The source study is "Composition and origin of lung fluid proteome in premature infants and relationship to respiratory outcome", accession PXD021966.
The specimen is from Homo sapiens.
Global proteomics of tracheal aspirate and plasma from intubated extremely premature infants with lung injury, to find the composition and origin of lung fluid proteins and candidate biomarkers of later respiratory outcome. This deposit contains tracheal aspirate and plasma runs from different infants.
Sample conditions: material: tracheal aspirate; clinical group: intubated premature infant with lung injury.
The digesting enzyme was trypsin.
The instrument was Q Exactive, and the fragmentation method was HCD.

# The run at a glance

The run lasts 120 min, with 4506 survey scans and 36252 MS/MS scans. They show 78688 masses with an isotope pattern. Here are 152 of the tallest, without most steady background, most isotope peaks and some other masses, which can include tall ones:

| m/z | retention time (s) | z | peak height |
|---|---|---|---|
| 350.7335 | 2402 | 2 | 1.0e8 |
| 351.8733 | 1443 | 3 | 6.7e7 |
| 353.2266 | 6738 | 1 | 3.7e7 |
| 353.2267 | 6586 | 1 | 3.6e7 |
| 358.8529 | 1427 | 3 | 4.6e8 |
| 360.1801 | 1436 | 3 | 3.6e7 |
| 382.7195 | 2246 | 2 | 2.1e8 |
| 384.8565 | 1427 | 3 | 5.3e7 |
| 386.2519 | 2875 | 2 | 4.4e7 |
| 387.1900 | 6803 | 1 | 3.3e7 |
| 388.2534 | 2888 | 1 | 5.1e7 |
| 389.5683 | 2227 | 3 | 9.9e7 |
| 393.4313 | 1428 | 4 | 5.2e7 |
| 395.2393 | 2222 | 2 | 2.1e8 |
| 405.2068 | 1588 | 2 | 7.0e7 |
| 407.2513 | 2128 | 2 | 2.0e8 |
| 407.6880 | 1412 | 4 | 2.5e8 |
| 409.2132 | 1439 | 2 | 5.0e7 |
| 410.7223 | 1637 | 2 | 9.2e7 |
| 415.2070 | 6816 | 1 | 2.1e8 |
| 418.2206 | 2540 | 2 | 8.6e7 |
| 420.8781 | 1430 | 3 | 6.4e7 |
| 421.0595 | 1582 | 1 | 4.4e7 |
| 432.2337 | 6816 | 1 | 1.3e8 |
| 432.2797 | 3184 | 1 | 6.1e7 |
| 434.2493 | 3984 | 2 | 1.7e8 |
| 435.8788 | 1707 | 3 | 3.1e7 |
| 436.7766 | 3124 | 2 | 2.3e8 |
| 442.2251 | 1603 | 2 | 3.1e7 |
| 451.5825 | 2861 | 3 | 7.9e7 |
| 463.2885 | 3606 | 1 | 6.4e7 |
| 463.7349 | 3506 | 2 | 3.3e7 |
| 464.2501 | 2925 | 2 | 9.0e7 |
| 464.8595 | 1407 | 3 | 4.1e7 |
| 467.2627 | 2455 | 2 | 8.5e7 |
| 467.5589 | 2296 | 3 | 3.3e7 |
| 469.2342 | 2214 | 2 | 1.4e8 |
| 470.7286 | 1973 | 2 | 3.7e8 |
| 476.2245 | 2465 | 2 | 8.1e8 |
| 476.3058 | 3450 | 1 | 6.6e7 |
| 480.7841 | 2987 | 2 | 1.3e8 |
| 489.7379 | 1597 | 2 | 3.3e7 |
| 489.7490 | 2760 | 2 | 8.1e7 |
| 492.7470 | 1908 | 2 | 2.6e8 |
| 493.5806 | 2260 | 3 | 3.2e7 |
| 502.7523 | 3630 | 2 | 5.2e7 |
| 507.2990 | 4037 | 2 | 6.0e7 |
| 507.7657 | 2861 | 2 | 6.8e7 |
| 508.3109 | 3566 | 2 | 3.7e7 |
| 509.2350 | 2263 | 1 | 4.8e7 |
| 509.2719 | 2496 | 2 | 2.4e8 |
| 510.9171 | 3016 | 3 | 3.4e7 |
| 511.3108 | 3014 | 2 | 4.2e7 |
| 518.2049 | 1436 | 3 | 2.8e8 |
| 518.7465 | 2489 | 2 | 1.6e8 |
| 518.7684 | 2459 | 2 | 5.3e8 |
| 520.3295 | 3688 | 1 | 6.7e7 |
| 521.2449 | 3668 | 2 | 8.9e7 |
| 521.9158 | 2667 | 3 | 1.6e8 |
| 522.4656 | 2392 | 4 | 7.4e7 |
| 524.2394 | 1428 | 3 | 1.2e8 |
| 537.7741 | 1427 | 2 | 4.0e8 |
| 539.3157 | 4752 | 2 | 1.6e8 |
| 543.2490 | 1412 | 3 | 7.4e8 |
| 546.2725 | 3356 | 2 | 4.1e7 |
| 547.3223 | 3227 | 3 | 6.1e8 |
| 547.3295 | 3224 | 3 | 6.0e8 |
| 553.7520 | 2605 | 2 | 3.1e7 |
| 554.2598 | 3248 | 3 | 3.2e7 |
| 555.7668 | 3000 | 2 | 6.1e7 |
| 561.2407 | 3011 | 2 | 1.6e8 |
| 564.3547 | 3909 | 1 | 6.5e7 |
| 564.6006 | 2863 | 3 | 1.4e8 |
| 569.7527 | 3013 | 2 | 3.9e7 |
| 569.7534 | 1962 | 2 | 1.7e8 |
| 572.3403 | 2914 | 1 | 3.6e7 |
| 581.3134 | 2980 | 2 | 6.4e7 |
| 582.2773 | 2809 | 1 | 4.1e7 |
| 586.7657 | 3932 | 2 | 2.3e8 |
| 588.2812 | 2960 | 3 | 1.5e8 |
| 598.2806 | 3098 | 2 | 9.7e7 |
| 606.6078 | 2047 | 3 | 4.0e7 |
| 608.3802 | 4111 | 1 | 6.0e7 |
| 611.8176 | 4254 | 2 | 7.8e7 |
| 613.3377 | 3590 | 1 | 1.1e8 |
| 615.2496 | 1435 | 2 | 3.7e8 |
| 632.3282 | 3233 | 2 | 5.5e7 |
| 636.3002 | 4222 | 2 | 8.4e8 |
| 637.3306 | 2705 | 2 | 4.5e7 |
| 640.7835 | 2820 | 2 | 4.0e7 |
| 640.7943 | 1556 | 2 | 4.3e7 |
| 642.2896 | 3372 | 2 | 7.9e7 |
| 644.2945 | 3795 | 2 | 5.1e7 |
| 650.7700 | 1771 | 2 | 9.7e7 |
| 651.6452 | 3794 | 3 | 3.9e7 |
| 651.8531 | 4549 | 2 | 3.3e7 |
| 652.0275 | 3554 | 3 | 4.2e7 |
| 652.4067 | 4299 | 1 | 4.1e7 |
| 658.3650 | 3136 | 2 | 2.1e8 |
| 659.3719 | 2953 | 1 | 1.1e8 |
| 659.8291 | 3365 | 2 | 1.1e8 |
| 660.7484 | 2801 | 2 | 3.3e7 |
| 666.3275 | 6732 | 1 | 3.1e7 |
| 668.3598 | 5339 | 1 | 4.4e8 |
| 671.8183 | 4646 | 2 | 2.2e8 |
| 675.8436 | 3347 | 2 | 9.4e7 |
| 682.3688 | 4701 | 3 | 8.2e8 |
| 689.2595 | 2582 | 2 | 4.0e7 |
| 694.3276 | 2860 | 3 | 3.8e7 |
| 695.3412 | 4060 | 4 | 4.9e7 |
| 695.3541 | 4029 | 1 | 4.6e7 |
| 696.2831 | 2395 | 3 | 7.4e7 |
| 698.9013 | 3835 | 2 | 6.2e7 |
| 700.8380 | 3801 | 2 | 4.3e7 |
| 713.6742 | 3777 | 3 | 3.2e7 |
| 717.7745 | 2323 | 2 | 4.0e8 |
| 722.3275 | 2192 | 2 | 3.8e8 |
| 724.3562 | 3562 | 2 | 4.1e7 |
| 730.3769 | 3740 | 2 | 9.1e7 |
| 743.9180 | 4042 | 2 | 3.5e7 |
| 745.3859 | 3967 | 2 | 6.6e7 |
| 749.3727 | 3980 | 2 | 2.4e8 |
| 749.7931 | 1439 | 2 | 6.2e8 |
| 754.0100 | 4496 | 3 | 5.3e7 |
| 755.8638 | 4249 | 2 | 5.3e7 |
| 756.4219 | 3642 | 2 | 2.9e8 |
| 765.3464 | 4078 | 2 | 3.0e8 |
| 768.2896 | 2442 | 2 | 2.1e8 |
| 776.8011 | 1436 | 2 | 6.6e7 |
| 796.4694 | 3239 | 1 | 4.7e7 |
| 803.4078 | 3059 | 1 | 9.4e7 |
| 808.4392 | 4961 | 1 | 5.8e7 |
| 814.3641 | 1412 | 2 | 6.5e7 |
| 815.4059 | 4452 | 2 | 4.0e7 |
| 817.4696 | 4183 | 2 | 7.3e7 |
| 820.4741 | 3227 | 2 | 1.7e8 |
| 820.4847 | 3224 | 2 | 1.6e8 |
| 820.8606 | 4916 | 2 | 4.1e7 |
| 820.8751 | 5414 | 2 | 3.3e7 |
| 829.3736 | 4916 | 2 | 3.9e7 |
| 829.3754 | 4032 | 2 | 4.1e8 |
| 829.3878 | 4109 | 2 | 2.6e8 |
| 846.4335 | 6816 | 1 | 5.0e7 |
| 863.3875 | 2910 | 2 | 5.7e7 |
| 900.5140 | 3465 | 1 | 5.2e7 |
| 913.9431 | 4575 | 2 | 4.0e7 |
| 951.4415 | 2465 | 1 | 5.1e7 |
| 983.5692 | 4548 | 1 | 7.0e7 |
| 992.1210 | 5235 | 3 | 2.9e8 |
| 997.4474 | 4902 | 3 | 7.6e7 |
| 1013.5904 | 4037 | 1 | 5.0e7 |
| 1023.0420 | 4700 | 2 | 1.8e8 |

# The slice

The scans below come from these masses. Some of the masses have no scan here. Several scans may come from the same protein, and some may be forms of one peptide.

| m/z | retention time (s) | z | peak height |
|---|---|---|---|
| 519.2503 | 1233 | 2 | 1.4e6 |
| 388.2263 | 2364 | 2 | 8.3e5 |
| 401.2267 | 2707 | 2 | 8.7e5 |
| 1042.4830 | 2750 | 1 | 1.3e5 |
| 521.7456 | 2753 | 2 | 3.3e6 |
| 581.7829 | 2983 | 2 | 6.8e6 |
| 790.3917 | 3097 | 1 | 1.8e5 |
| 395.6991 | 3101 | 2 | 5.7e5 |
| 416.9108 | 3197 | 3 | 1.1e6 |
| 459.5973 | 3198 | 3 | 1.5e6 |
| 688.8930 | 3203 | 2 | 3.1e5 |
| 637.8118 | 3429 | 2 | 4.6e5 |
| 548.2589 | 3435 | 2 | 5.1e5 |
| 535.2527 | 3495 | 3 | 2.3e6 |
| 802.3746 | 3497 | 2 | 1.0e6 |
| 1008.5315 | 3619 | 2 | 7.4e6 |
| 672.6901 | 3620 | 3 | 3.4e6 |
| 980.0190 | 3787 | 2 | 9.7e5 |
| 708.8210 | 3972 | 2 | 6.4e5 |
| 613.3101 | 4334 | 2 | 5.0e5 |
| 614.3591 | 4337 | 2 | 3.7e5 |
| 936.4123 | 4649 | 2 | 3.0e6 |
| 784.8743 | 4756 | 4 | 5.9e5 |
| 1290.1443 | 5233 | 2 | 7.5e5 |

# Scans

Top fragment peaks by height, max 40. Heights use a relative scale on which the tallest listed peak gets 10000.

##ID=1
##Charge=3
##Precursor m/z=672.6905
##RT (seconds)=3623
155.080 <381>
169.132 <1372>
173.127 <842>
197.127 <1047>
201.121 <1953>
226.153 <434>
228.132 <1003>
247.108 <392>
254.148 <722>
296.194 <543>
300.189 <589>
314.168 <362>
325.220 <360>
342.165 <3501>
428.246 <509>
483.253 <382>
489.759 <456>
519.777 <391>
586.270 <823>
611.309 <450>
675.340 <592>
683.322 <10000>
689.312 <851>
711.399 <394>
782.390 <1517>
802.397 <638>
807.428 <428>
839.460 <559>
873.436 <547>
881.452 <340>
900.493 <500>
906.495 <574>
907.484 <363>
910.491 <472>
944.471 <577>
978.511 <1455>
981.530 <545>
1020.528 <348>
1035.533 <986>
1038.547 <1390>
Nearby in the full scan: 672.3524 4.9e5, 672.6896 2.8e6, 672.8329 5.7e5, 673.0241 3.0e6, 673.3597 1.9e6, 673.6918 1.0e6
ID: TVVQPSVGAAAGPVVPPC(+57.02)PGR
Confidence in the match: 99%
Annotated peaks:
586.270	y5
683.322	y6 +P
342.165	y6++
782.390	y7 +V
881.452	y8 +V
978.511	y9 +P
489.759	y9++
1035.533	y10 +G
201.121	b2 +TV
300.189	b3 +V
428.246	b4 +Q
711.399	b7 +PSV
839.460	b9 +GA
910.491	b10 +A
981.530	b11 +A
1038.547	b12 +G
1020.528	b12-H2O
173.127	a2
155.080	internal GP
169.132	internal PV-CO
197.127	internal PV
228.132	internal VQ
254.148	internal GPV
296.194	internal PVV
483.253	internal PSVGAA

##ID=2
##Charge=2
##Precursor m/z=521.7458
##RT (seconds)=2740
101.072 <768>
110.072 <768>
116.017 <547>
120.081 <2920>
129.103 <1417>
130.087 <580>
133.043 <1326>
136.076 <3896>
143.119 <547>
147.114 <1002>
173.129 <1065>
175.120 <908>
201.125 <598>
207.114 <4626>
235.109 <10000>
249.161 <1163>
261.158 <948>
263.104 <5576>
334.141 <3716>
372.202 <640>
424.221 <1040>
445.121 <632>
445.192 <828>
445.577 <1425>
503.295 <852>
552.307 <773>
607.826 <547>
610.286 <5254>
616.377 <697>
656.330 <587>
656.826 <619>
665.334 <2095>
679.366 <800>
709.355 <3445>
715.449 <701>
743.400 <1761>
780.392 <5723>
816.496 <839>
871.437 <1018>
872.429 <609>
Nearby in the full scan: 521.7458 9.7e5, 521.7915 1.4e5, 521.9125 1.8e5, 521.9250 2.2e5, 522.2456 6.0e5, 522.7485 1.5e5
ID: DFAVGEYNK
Confidence in the match: 99%
Annotated peaks:
147.114	y1 +K
261.158	y2 +N
424.221	y3 +Y
610.286	y5 +GE
709.355	y6 +V
780.392	y7 +A
263.104	b2 +DF
334.141	b3 +A
129.103	y1-H2O
130.087	y1-NH3
235.109	a2
120.081	immonium F
136.076	immonium Y

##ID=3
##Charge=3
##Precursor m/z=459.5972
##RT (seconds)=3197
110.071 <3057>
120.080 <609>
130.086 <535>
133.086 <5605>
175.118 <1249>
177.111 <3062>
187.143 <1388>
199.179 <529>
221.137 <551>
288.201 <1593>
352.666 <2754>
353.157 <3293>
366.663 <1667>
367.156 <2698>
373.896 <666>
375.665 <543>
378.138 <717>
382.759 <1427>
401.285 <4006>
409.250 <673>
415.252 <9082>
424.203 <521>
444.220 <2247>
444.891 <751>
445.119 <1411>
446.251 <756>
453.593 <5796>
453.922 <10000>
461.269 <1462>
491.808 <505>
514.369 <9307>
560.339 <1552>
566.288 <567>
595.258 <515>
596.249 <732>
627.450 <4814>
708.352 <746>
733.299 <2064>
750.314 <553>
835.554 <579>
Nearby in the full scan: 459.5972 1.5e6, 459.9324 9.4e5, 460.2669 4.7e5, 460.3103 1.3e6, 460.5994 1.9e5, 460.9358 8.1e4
ID: QEHFAHLLILR
Confidence in the match: 99%
Annotated peaks:
175.118	y1 +R
288.201	y2 +L
401.285	y3 +I
514.369	y4 +L
627.450	y5 +L
382.759	y6++ +H
835.554	y7 +A
491.808	y8++ +F
560.339	y9++ +H
373.896	y9+++
375.665	b6++
378.138	b3-NH3
595.258	b5-H2O
596.249	b5-NH3
733.299	b6-NH3
366.663	b6-H2O++
367.156	b6-NH3++
453.593	parent-H2O+++
453.922	parent-NH3+++
110.071	immonium H
120.080	immonium F

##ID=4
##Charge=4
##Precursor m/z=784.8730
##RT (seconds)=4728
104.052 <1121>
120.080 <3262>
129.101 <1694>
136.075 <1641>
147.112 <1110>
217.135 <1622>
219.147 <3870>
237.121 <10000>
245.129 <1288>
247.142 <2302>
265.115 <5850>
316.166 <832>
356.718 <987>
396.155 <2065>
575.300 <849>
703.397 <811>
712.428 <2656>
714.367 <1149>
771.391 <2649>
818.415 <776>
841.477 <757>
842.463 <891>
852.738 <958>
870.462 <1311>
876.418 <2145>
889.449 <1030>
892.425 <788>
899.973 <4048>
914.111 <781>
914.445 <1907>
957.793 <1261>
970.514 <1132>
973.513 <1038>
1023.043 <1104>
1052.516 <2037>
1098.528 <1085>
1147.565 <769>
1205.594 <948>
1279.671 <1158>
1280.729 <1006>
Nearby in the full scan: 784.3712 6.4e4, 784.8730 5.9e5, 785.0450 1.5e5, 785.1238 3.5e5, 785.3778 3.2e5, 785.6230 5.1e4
ID: TYMLAFDVN(+0.98)DEKNWGLSVYADKPETTK
Confidence in the match: 30%
Could also be: TYMLAFDVNDEKNWGLSVYADKPETTK isolated at M+1 30%; TYMLAFDVNDEKN(+0.98)WGLSVYADKPETTK 25%; none of these 15%
Annotated peaks (top candidate):
147.112	y1 +K
575.300	y5
703.397	y6 +K
818.415	y7 +D
889.449	y8 +A
1052.516	y9 +Y
1098.528	y19++
1205.594	y21++ +DV
914.445	y24+++ +LAF
265.115	b2 +TY
396.155	b3 +M
129.101	y1-H2O
237.121	a2
217.135	internal ML-CO
245.129	internal ML
316.166	internal MLA
104.052	immonium M
120.080	immonium F
136.075	immonium Y

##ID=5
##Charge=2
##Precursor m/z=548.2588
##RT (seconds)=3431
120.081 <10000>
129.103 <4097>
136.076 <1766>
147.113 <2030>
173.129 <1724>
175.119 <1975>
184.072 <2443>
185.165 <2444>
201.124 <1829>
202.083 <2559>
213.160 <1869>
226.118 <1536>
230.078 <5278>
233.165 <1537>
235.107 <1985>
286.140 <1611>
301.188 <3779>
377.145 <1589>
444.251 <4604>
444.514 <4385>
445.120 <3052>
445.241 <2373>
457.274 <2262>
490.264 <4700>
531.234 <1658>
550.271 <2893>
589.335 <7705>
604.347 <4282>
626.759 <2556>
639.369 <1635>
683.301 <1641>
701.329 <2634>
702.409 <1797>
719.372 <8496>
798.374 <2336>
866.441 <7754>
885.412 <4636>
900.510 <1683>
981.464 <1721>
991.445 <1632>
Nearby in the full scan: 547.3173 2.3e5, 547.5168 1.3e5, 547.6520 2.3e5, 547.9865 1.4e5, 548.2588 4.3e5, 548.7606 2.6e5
ID: NDFDFGVGPK
Confidence in the match: 99%
Annotated peaks:
147.113	y1 +K
301.188	y3 +GP
457.274	y5 +GV
604.347	y6 +F
719.372	y7 +D
866.441	y8 +F
981.464	y9 +D
230.078	b2 +ND
377.145	b3 +F
129.103	y1-H2O
202.083	a2
120.081	immonium F

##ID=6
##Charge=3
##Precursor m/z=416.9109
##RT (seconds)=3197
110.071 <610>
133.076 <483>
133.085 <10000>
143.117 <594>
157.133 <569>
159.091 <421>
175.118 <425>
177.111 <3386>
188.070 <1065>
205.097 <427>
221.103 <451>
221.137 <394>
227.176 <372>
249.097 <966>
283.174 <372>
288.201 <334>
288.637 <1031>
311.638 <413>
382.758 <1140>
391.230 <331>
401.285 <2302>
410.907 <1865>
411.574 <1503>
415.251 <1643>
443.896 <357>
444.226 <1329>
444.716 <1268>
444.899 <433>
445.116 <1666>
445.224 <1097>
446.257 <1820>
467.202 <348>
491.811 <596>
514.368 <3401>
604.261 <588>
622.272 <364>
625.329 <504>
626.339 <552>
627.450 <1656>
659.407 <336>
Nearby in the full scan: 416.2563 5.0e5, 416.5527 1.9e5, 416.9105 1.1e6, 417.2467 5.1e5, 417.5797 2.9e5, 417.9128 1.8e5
Compared with scan 3, this peptide measures about 128.06 Da lighter. The two peak together, so the shorter may have broken off the longer in the ion source. The peaks in common include scan 3's y1, y2, y3, y4, y5, y6++ and y8++. Shifted by that mass, divided by the ion's charge: that scan's b6++ to 311.638 (b5++ here).
ID: EHFAHLLILR
Confidence in the match: 99%
Annotated peaks:
175.118	y1 +R
288.201	y2 +L
401.285	y3 +I
514.368	y4 +L
627.450	y5 +L
382.758	y6++ +H
491.811	y8++ +FA
622.272	b5
311.638	b5++
249.097	b2-H2O
467.202	b4-H2O
604.261	b5-H2O
410.907	parent-H2O+++
110.071	immonium H

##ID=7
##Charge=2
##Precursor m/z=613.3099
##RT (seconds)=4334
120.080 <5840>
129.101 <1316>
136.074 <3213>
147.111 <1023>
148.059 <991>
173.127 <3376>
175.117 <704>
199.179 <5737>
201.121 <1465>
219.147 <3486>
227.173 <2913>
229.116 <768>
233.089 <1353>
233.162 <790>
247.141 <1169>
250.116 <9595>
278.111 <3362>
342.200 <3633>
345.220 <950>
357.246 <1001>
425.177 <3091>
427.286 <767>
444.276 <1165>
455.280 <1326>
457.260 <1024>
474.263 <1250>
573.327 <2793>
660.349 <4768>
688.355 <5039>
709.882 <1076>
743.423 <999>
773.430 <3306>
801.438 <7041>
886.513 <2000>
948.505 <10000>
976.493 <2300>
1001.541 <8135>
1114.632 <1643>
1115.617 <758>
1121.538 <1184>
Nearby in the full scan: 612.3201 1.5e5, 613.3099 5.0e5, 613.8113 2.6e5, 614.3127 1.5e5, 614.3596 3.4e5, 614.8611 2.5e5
ID: NYFLDVELGR
Confidence in the match: 99%
Annotated peaks:
175.117	y1 +R
345.220	y3 +LG
474.263	y4 +E
573.327	y5 +V
688.355	y6 +D
801.438	y7 +L
948.505	y8 +F
278.111	b2 +NY
425.177	b3 +F
250.116	a2
201.121	internal LD-CO
229.116	internal LD
342.200	internal VEL
120.080	immonium F
136.074	immonium Y

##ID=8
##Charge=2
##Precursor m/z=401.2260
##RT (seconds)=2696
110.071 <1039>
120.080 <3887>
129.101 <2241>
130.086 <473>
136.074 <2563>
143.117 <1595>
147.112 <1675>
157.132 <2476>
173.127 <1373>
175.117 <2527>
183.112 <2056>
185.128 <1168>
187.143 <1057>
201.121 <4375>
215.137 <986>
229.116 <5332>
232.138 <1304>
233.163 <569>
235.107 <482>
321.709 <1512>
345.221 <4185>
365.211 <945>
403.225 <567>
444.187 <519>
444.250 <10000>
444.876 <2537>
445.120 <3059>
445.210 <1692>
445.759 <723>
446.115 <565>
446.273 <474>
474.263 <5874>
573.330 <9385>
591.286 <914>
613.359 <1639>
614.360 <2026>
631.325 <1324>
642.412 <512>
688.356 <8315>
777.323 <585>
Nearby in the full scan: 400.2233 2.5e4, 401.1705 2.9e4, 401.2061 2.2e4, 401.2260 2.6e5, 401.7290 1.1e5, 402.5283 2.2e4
Relative to scan 7, this peptide measures about 424.17 Da lighter. Recurring here: scan 7's y1, y3, y4, y5 and y6.
ID: LDVELGR
Confidence in the match: 99%
Annotated peaks:
175.117	y1 +R
232.138	y2 +G
345.221	y3 +L
474.263	y4 +E
573.330	y5 +V
688.356	y6 +D
229.116	b2 +LD
201.121	a2

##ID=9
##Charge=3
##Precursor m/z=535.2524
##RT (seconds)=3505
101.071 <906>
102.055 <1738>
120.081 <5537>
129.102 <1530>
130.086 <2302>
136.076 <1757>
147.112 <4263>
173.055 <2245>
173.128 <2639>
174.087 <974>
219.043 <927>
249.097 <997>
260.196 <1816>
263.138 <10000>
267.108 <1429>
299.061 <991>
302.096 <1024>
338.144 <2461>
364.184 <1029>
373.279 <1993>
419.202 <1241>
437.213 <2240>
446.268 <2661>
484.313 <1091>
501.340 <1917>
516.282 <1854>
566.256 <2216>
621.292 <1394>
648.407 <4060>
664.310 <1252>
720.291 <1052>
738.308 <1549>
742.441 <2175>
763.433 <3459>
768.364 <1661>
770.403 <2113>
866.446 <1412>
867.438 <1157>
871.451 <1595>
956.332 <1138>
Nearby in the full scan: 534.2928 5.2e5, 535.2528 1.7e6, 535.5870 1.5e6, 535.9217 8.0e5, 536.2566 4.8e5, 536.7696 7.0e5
ID: EHAVEGDCDFQLLK
Confidence in the match: 99%
Annotated peaks:
147.112	y1 +K
260.196	y2 +L
373.279	y3 +L
501.340	y4 +Q
648.407	y5 +F
763.433	y6 +D
866.446	y7 +C
267.108	b2 +EH
338.144	b3 +A
437.213	b4 +V
566.256	b5 +E
738.308	b7 +GD
956.332	b9 +CD
129.102	y1-H2O
130.086	y1-NH3
484.313	y4-NH3
249.097	b2-H2O
419.202	b4-H2O
720.291	b7-H2O
102.055	a1
173.055	internal GD
219.043	internal DC
302.096	internal EGD
101.071	immonium Q
120.081	immonium F

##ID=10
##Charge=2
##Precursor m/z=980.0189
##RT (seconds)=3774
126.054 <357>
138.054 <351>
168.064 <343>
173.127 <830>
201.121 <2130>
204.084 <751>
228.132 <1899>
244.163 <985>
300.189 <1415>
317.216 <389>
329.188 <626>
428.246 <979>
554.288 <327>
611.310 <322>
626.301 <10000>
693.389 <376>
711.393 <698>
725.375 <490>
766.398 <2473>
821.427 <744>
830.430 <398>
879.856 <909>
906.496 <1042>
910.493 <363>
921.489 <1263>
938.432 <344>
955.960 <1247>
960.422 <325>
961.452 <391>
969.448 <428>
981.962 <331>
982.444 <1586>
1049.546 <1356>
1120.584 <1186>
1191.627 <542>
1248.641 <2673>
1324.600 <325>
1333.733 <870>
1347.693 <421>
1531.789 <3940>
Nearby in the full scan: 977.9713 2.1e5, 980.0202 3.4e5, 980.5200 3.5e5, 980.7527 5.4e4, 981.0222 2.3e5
Compared with scan 1, this peptide measures about 57.03 Da lighter. Recurring here: that scan's b2, b3, b4, b7 and b10. Shifted by that mass: that scan's y6 to 626.301, y7 to 725.375, y9 to 921.489.
ID: TVVQPSVGAAAGPVVPPCPGR
Confidence in the match: 99%
Annotated peaks:
329.188	y3 +PGR
626.301	y6 +PPC
725.375	y7 +V
921.489	y9 +PV
1049.546	y11 +AG
1120.584	y12 +A
1191.627	y13 +A
1248.641	y14 +G
1531.789	y17 +PSV
766.398	y17++
830.430	y18++ +Q
201.121	b2 +TV
300.189	b3 +V
428.246	b4 +Q
711.393	b7 +PSV
910.493	b10 +GAA
1333.733	b15
821.427	y18-H2O++
693.389	b7-H2O
173.127	a2
228.132	internal VQ

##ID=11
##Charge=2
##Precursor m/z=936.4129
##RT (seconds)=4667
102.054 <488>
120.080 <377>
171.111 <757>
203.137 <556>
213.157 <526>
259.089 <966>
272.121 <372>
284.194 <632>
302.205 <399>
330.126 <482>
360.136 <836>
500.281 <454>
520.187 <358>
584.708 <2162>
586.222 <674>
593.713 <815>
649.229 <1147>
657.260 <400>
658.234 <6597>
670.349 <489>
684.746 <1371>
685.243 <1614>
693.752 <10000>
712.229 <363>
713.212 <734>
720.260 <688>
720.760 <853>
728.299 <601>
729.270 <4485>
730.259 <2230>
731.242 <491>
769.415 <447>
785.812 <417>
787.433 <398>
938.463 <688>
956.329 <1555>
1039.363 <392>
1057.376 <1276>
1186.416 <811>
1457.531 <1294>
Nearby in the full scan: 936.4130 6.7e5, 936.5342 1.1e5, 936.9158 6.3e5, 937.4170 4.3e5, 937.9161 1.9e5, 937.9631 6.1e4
ID: QPNC(+57.02)DDPETEEAALVAI
Confidence in the match: 90%
Annotated peaks:
203.137	y2 +AI
302.205	y3 +V
956.329	b8
1057.376	b9 +T
1186.416	b10 +E
1457.531	b13 +EAA
284.194	y3-H2O
712.229	b6-H2O
713.212	b6-NH3
1039.363	b9-H2O
102.054	immonium E

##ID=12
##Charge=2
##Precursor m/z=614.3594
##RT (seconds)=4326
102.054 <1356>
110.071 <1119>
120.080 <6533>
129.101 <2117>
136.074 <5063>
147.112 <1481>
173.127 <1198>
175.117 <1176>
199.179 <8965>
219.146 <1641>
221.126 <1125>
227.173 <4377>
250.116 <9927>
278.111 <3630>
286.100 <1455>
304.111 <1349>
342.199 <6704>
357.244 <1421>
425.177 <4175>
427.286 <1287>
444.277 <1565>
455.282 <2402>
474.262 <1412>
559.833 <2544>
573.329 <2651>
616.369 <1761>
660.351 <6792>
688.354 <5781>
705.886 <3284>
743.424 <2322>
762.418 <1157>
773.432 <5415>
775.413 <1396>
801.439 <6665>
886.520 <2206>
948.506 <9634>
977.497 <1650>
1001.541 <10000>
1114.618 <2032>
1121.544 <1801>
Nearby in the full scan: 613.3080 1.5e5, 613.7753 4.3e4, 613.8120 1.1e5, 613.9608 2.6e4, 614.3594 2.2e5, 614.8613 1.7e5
ID: ILDLISESPIK
Confidence in the match: 99%
Annotated peaks:
147.112	y1 +K
357.244	y3 +PI
444.277	y4 +S
660.351	y6 +SE
773.432	y7 +I
886.520	y8 +L
1001.541	y9 +D
1114.618	y10 +L
227.173	b2 +IL
342.199	b3 +D
455.282	b4 +L
129.101	y1-H2O
199.179	a2
427.286	a4
286.100	internal SES-H2O
304.111	internal SES
102.054	immonium E

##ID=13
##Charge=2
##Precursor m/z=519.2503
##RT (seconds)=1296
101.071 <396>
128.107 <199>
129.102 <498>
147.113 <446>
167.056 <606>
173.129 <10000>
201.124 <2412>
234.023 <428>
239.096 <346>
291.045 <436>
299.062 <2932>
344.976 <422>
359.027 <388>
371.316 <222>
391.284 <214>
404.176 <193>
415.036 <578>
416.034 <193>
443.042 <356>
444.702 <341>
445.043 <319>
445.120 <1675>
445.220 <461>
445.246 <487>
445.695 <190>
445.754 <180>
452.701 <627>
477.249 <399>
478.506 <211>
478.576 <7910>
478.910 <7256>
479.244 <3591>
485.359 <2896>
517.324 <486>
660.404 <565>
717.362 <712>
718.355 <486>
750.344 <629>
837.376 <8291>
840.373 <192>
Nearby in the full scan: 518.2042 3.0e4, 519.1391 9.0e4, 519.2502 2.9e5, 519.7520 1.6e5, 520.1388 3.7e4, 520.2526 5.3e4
ID: TVSGTDC(+57.02)VAK
Confidence in the match: 65%
Could also be: none of these 35%
Annotated peaks:
147.113	y1 +K
477.249	y4 +C(+57.02)VA
750.344	y7 +GTD
837.376	y8 +S
201.124	b2 +TV
129.102	y1-H2O
173.129	a2

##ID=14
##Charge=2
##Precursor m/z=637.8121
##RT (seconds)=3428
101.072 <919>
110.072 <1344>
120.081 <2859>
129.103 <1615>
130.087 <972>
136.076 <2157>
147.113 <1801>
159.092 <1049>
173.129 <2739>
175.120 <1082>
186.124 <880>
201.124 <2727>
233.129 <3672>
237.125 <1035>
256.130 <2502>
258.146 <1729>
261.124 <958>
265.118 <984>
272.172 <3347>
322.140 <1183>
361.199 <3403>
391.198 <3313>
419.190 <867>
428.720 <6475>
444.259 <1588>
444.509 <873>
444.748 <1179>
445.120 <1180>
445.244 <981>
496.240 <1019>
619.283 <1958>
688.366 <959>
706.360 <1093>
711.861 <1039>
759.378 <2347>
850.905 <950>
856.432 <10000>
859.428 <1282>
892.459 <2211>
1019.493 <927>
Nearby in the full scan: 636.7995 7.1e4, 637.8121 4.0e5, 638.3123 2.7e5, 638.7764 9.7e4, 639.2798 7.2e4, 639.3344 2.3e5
ID: TGPYPPSVDWR
Confidence in the match: 99%
Annotated peaks:
175.120	y1 +R
361.199	y2 +W
759.378	y6
856.432	y7 +P
428.720	y7++
1019.493	y8 +Y
256.130	b3 +TGP
419.190	b4 +Y
391.198	a4
496.240	internal PPSVD
136.076	immonium Y
159.092	immonium W

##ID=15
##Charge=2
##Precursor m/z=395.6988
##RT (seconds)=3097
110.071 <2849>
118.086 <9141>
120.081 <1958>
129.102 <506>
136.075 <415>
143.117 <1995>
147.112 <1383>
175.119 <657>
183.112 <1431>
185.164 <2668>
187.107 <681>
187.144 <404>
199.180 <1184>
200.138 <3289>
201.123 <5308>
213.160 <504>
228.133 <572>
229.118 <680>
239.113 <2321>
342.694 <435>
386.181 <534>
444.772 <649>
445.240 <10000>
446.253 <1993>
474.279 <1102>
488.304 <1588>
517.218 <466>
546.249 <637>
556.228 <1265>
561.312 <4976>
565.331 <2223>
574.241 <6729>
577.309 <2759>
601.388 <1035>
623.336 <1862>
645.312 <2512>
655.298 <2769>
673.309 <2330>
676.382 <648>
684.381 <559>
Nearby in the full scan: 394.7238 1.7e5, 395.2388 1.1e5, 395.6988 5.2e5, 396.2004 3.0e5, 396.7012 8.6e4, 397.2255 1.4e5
ID: HTFMGVV
Confidence in the match: 95%
Annotated peaks:
118.086	y1 +V
239.113	b2 +HT
386.181	b3 +F
517.218	b4 +M
574.241	b5 +G
673.309	b6 +V
556.228	b5-H2O
655.298	b6-H2O
546.249	a5
645.312	a6
110.071	immonium H
120.081	immonium F

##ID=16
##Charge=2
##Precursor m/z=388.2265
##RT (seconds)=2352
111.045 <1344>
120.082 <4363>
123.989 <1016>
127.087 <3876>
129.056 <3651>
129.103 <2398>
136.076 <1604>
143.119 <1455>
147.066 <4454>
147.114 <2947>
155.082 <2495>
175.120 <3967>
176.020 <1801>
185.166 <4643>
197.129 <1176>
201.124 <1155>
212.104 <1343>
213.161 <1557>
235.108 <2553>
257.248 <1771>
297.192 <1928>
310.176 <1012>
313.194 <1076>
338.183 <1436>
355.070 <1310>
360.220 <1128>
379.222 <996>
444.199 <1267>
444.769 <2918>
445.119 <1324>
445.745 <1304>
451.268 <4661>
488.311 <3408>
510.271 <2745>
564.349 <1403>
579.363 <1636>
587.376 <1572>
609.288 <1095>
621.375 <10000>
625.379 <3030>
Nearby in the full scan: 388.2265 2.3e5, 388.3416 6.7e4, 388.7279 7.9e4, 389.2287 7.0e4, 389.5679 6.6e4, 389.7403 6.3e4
ID: GPGLIYR
Confidence in the match: 98%
Annotated peaks:
175.120	y1 +R
338.183	y2 +Y
451.268	y3 +I
564.349	y4 +L
621.375	y5 +G
155.082	b2 +GP
212.104	b3 +G
127.087	a2
379.222	parent-H2O++
136.076	immonium Y

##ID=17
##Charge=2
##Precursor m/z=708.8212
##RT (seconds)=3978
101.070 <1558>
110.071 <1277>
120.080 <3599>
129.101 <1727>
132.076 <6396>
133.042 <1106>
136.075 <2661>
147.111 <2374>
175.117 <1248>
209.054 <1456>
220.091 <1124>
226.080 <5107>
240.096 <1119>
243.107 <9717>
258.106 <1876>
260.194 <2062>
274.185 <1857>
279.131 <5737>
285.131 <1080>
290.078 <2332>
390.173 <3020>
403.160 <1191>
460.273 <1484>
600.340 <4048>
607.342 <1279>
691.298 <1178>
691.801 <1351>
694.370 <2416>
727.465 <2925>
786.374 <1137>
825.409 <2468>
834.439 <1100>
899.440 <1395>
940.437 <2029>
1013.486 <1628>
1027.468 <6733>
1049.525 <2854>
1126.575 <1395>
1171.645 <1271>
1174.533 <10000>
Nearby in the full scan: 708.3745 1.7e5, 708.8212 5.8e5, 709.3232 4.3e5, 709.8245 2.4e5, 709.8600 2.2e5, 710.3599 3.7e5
ID: NQFSDMSFAEIK
Confidence in the match: 99%
Annotated peaks:
147.111	y1 +K
260.194	y2 +I
460.273	y4 +AE
607.342	y5 +F
694.370	y6 +S
825.409	y7 +M
940.437	y8 +D
1027.468	y9 +S
1174.533	y10 +F
243.107	b2 +NQ
390.173	b3 +F
129.101	y1-H2O
226.080	b2-NH3
101.070	immonium Q
120.080	immonium F

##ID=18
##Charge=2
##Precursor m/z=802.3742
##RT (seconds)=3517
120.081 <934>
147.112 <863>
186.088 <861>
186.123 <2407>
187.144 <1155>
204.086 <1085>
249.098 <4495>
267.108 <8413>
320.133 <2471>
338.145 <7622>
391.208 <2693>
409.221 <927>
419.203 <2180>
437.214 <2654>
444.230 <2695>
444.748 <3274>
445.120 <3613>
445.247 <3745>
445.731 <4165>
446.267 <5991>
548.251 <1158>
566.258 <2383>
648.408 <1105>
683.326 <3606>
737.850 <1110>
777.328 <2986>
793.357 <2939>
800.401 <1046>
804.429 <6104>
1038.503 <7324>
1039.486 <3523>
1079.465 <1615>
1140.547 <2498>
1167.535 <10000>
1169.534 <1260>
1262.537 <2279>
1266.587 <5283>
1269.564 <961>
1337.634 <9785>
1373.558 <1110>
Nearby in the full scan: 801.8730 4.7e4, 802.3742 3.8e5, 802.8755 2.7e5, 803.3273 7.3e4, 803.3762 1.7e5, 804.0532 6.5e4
The same neutral mass as scan 9, at another charge and at about the same time. Shared peaks include that scan's b2, b3, b4, b5, y1 and y5.
ID: EHAVEGDCDFQLLK
Confidence in the match: 99%
Annotated peaks:
147.112	y1 +K
648.408	y5
1038.503	y9
1167.535	y10 +E
1266.587	y11 +V
1337.634	y12 +A
737.850	y13++ +H
267.108	b2 +EH
338.145	b3 +A
437.214	b4 +V
566.258	b5 +E
249.098	b2-H2O
320.133	b3-H2O
419.203	b4-H2O
548.251	b5-H2O
409.221	a4
793.357	parent-H2O++
120.081	immonium F

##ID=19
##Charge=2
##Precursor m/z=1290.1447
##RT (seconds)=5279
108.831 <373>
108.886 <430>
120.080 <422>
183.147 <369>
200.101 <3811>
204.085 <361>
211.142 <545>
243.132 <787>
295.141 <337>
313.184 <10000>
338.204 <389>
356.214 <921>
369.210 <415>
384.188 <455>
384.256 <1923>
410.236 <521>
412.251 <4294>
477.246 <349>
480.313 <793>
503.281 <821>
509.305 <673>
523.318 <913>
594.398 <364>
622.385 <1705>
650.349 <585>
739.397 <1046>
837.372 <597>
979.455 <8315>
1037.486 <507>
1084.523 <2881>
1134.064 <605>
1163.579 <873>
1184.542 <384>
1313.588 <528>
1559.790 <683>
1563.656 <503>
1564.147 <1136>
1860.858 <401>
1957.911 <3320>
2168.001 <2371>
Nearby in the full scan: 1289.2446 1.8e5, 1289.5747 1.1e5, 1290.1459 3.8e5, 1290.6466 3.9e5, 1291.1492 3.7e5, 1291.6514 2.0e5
ID: AQLVPLPPSTYVEFTVSGTDC(+57.02)VAK
Confidence in the match: 90%
Annotated peaks:
477.246	y4
837.372	y8
1037.486	y10 +TV
1184.542	y11 +F
1313.588	y12 +E
1860.858	y17
1957.911	y18 +P
979.455	y18++
1084.523	y20++ +PL
1134.064	y21++ +V
200.101	b2 +AQ
313.184	b3 +L
412.251	b4 +V
509.305	b5 +P
622.385	b6 +L
384.256	a4
183.147	internal PL-CO
211.142	internal PL
120.080	immonium F

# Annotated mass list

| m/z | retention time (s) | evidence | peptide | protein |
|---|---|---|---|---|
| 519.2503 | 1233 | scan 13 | TVSGTDC(+57.02)VAK (uncertain) | AHSG, if the peptide is right |
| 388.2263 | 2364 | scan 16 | GPGLIYR | AHSG |
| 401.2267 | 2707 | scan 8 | LDVELGR | CST3 |
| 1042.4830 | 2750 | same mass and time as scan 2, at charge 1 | DFAVGEYNK | CST3 |
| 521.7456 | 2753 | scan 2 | DFAVGEYNK | CST3 |
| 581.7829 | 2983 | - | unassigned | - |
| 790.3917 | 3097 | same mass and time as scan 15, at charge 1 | HTFMGVV | AHSG |
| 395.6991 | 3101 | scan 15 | HTFMGVV | AHSG |
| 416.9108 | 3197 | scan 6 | EHFAHLLILR | ORM1 |
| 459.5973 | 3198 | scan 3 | QEHFAHLLILR | ORM1 |
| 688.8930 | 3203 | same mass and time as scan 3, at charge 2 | QEHFAHLLILR | ORM1 |
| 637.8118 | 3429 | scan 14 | TGPYPPSVDWR | CTSH |
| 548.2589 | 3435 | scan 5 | NDFDFGVGPK | CRISP3 |
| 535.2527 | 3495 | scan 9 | EHAVEGDCDFQLLK | AHSG |
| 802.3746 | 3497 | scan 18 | EHAVEGDCDFQLLK | AHSG |
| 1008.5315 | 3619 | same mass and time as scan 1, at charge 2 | TVVQPSVGAAAGPVVPPC(+57.02)PGR | AHSG |
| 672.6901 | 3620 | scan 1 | TVVQPSVGAAAGPVVPPC(+57.02)PGR | AHSG |
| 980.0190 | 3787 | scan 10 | TVVQPSVGAAAGPVVPPCPGR | AHSG |
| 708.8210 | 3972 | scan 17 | NQFSDMSFAEIK | CTSH |
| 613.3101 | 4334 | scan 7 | NYFLDVELGR | CST3 |
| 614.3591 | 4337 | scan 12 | ILDLISESPIK | HNRNPK |
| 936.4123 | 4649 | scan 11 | QPNC(+57.02)DDPETEEAALVAI | AHSG |
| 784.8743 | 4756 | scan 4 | TYMLAFDVN(+0.98)DEKNWGLSVYADKPETTK (modification uncertain) | ORM1 |
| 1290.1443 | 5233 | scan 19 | AQLVPLPPSTYVEFTVSGTDC(+57.02)VAK | AHSG |

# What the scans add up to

- Scans 1, 9, 10, 11, 15, 16, 18 and 19: 6 peptides of Alpha-2-HS-glycoprotein (AHSG, P02765). These scans cover residues 22-45, 107-120, 188-211, 318-324 and 341-361 of its 367 residues. Scan 13 may belong here too.
- Scans 2, 7 and 8: 3 peptides of Cystatin-C (CST3, P01034). These scans cover residues 54-62 and 87-96 of its 146 residues.
- Scans 3, 4 and 6: 3 peptides of Alpha-1-acid glycoprotein 1 (ORM1, P02763). These scans cover residues 113-123 and 127-153 of its 201 residues.
- Scans 14 and 17: 2 peptides of Pro-cathepsin H (CTSH, P09668). These scans cover residues 80-91 and 113-123 of its 335 residues.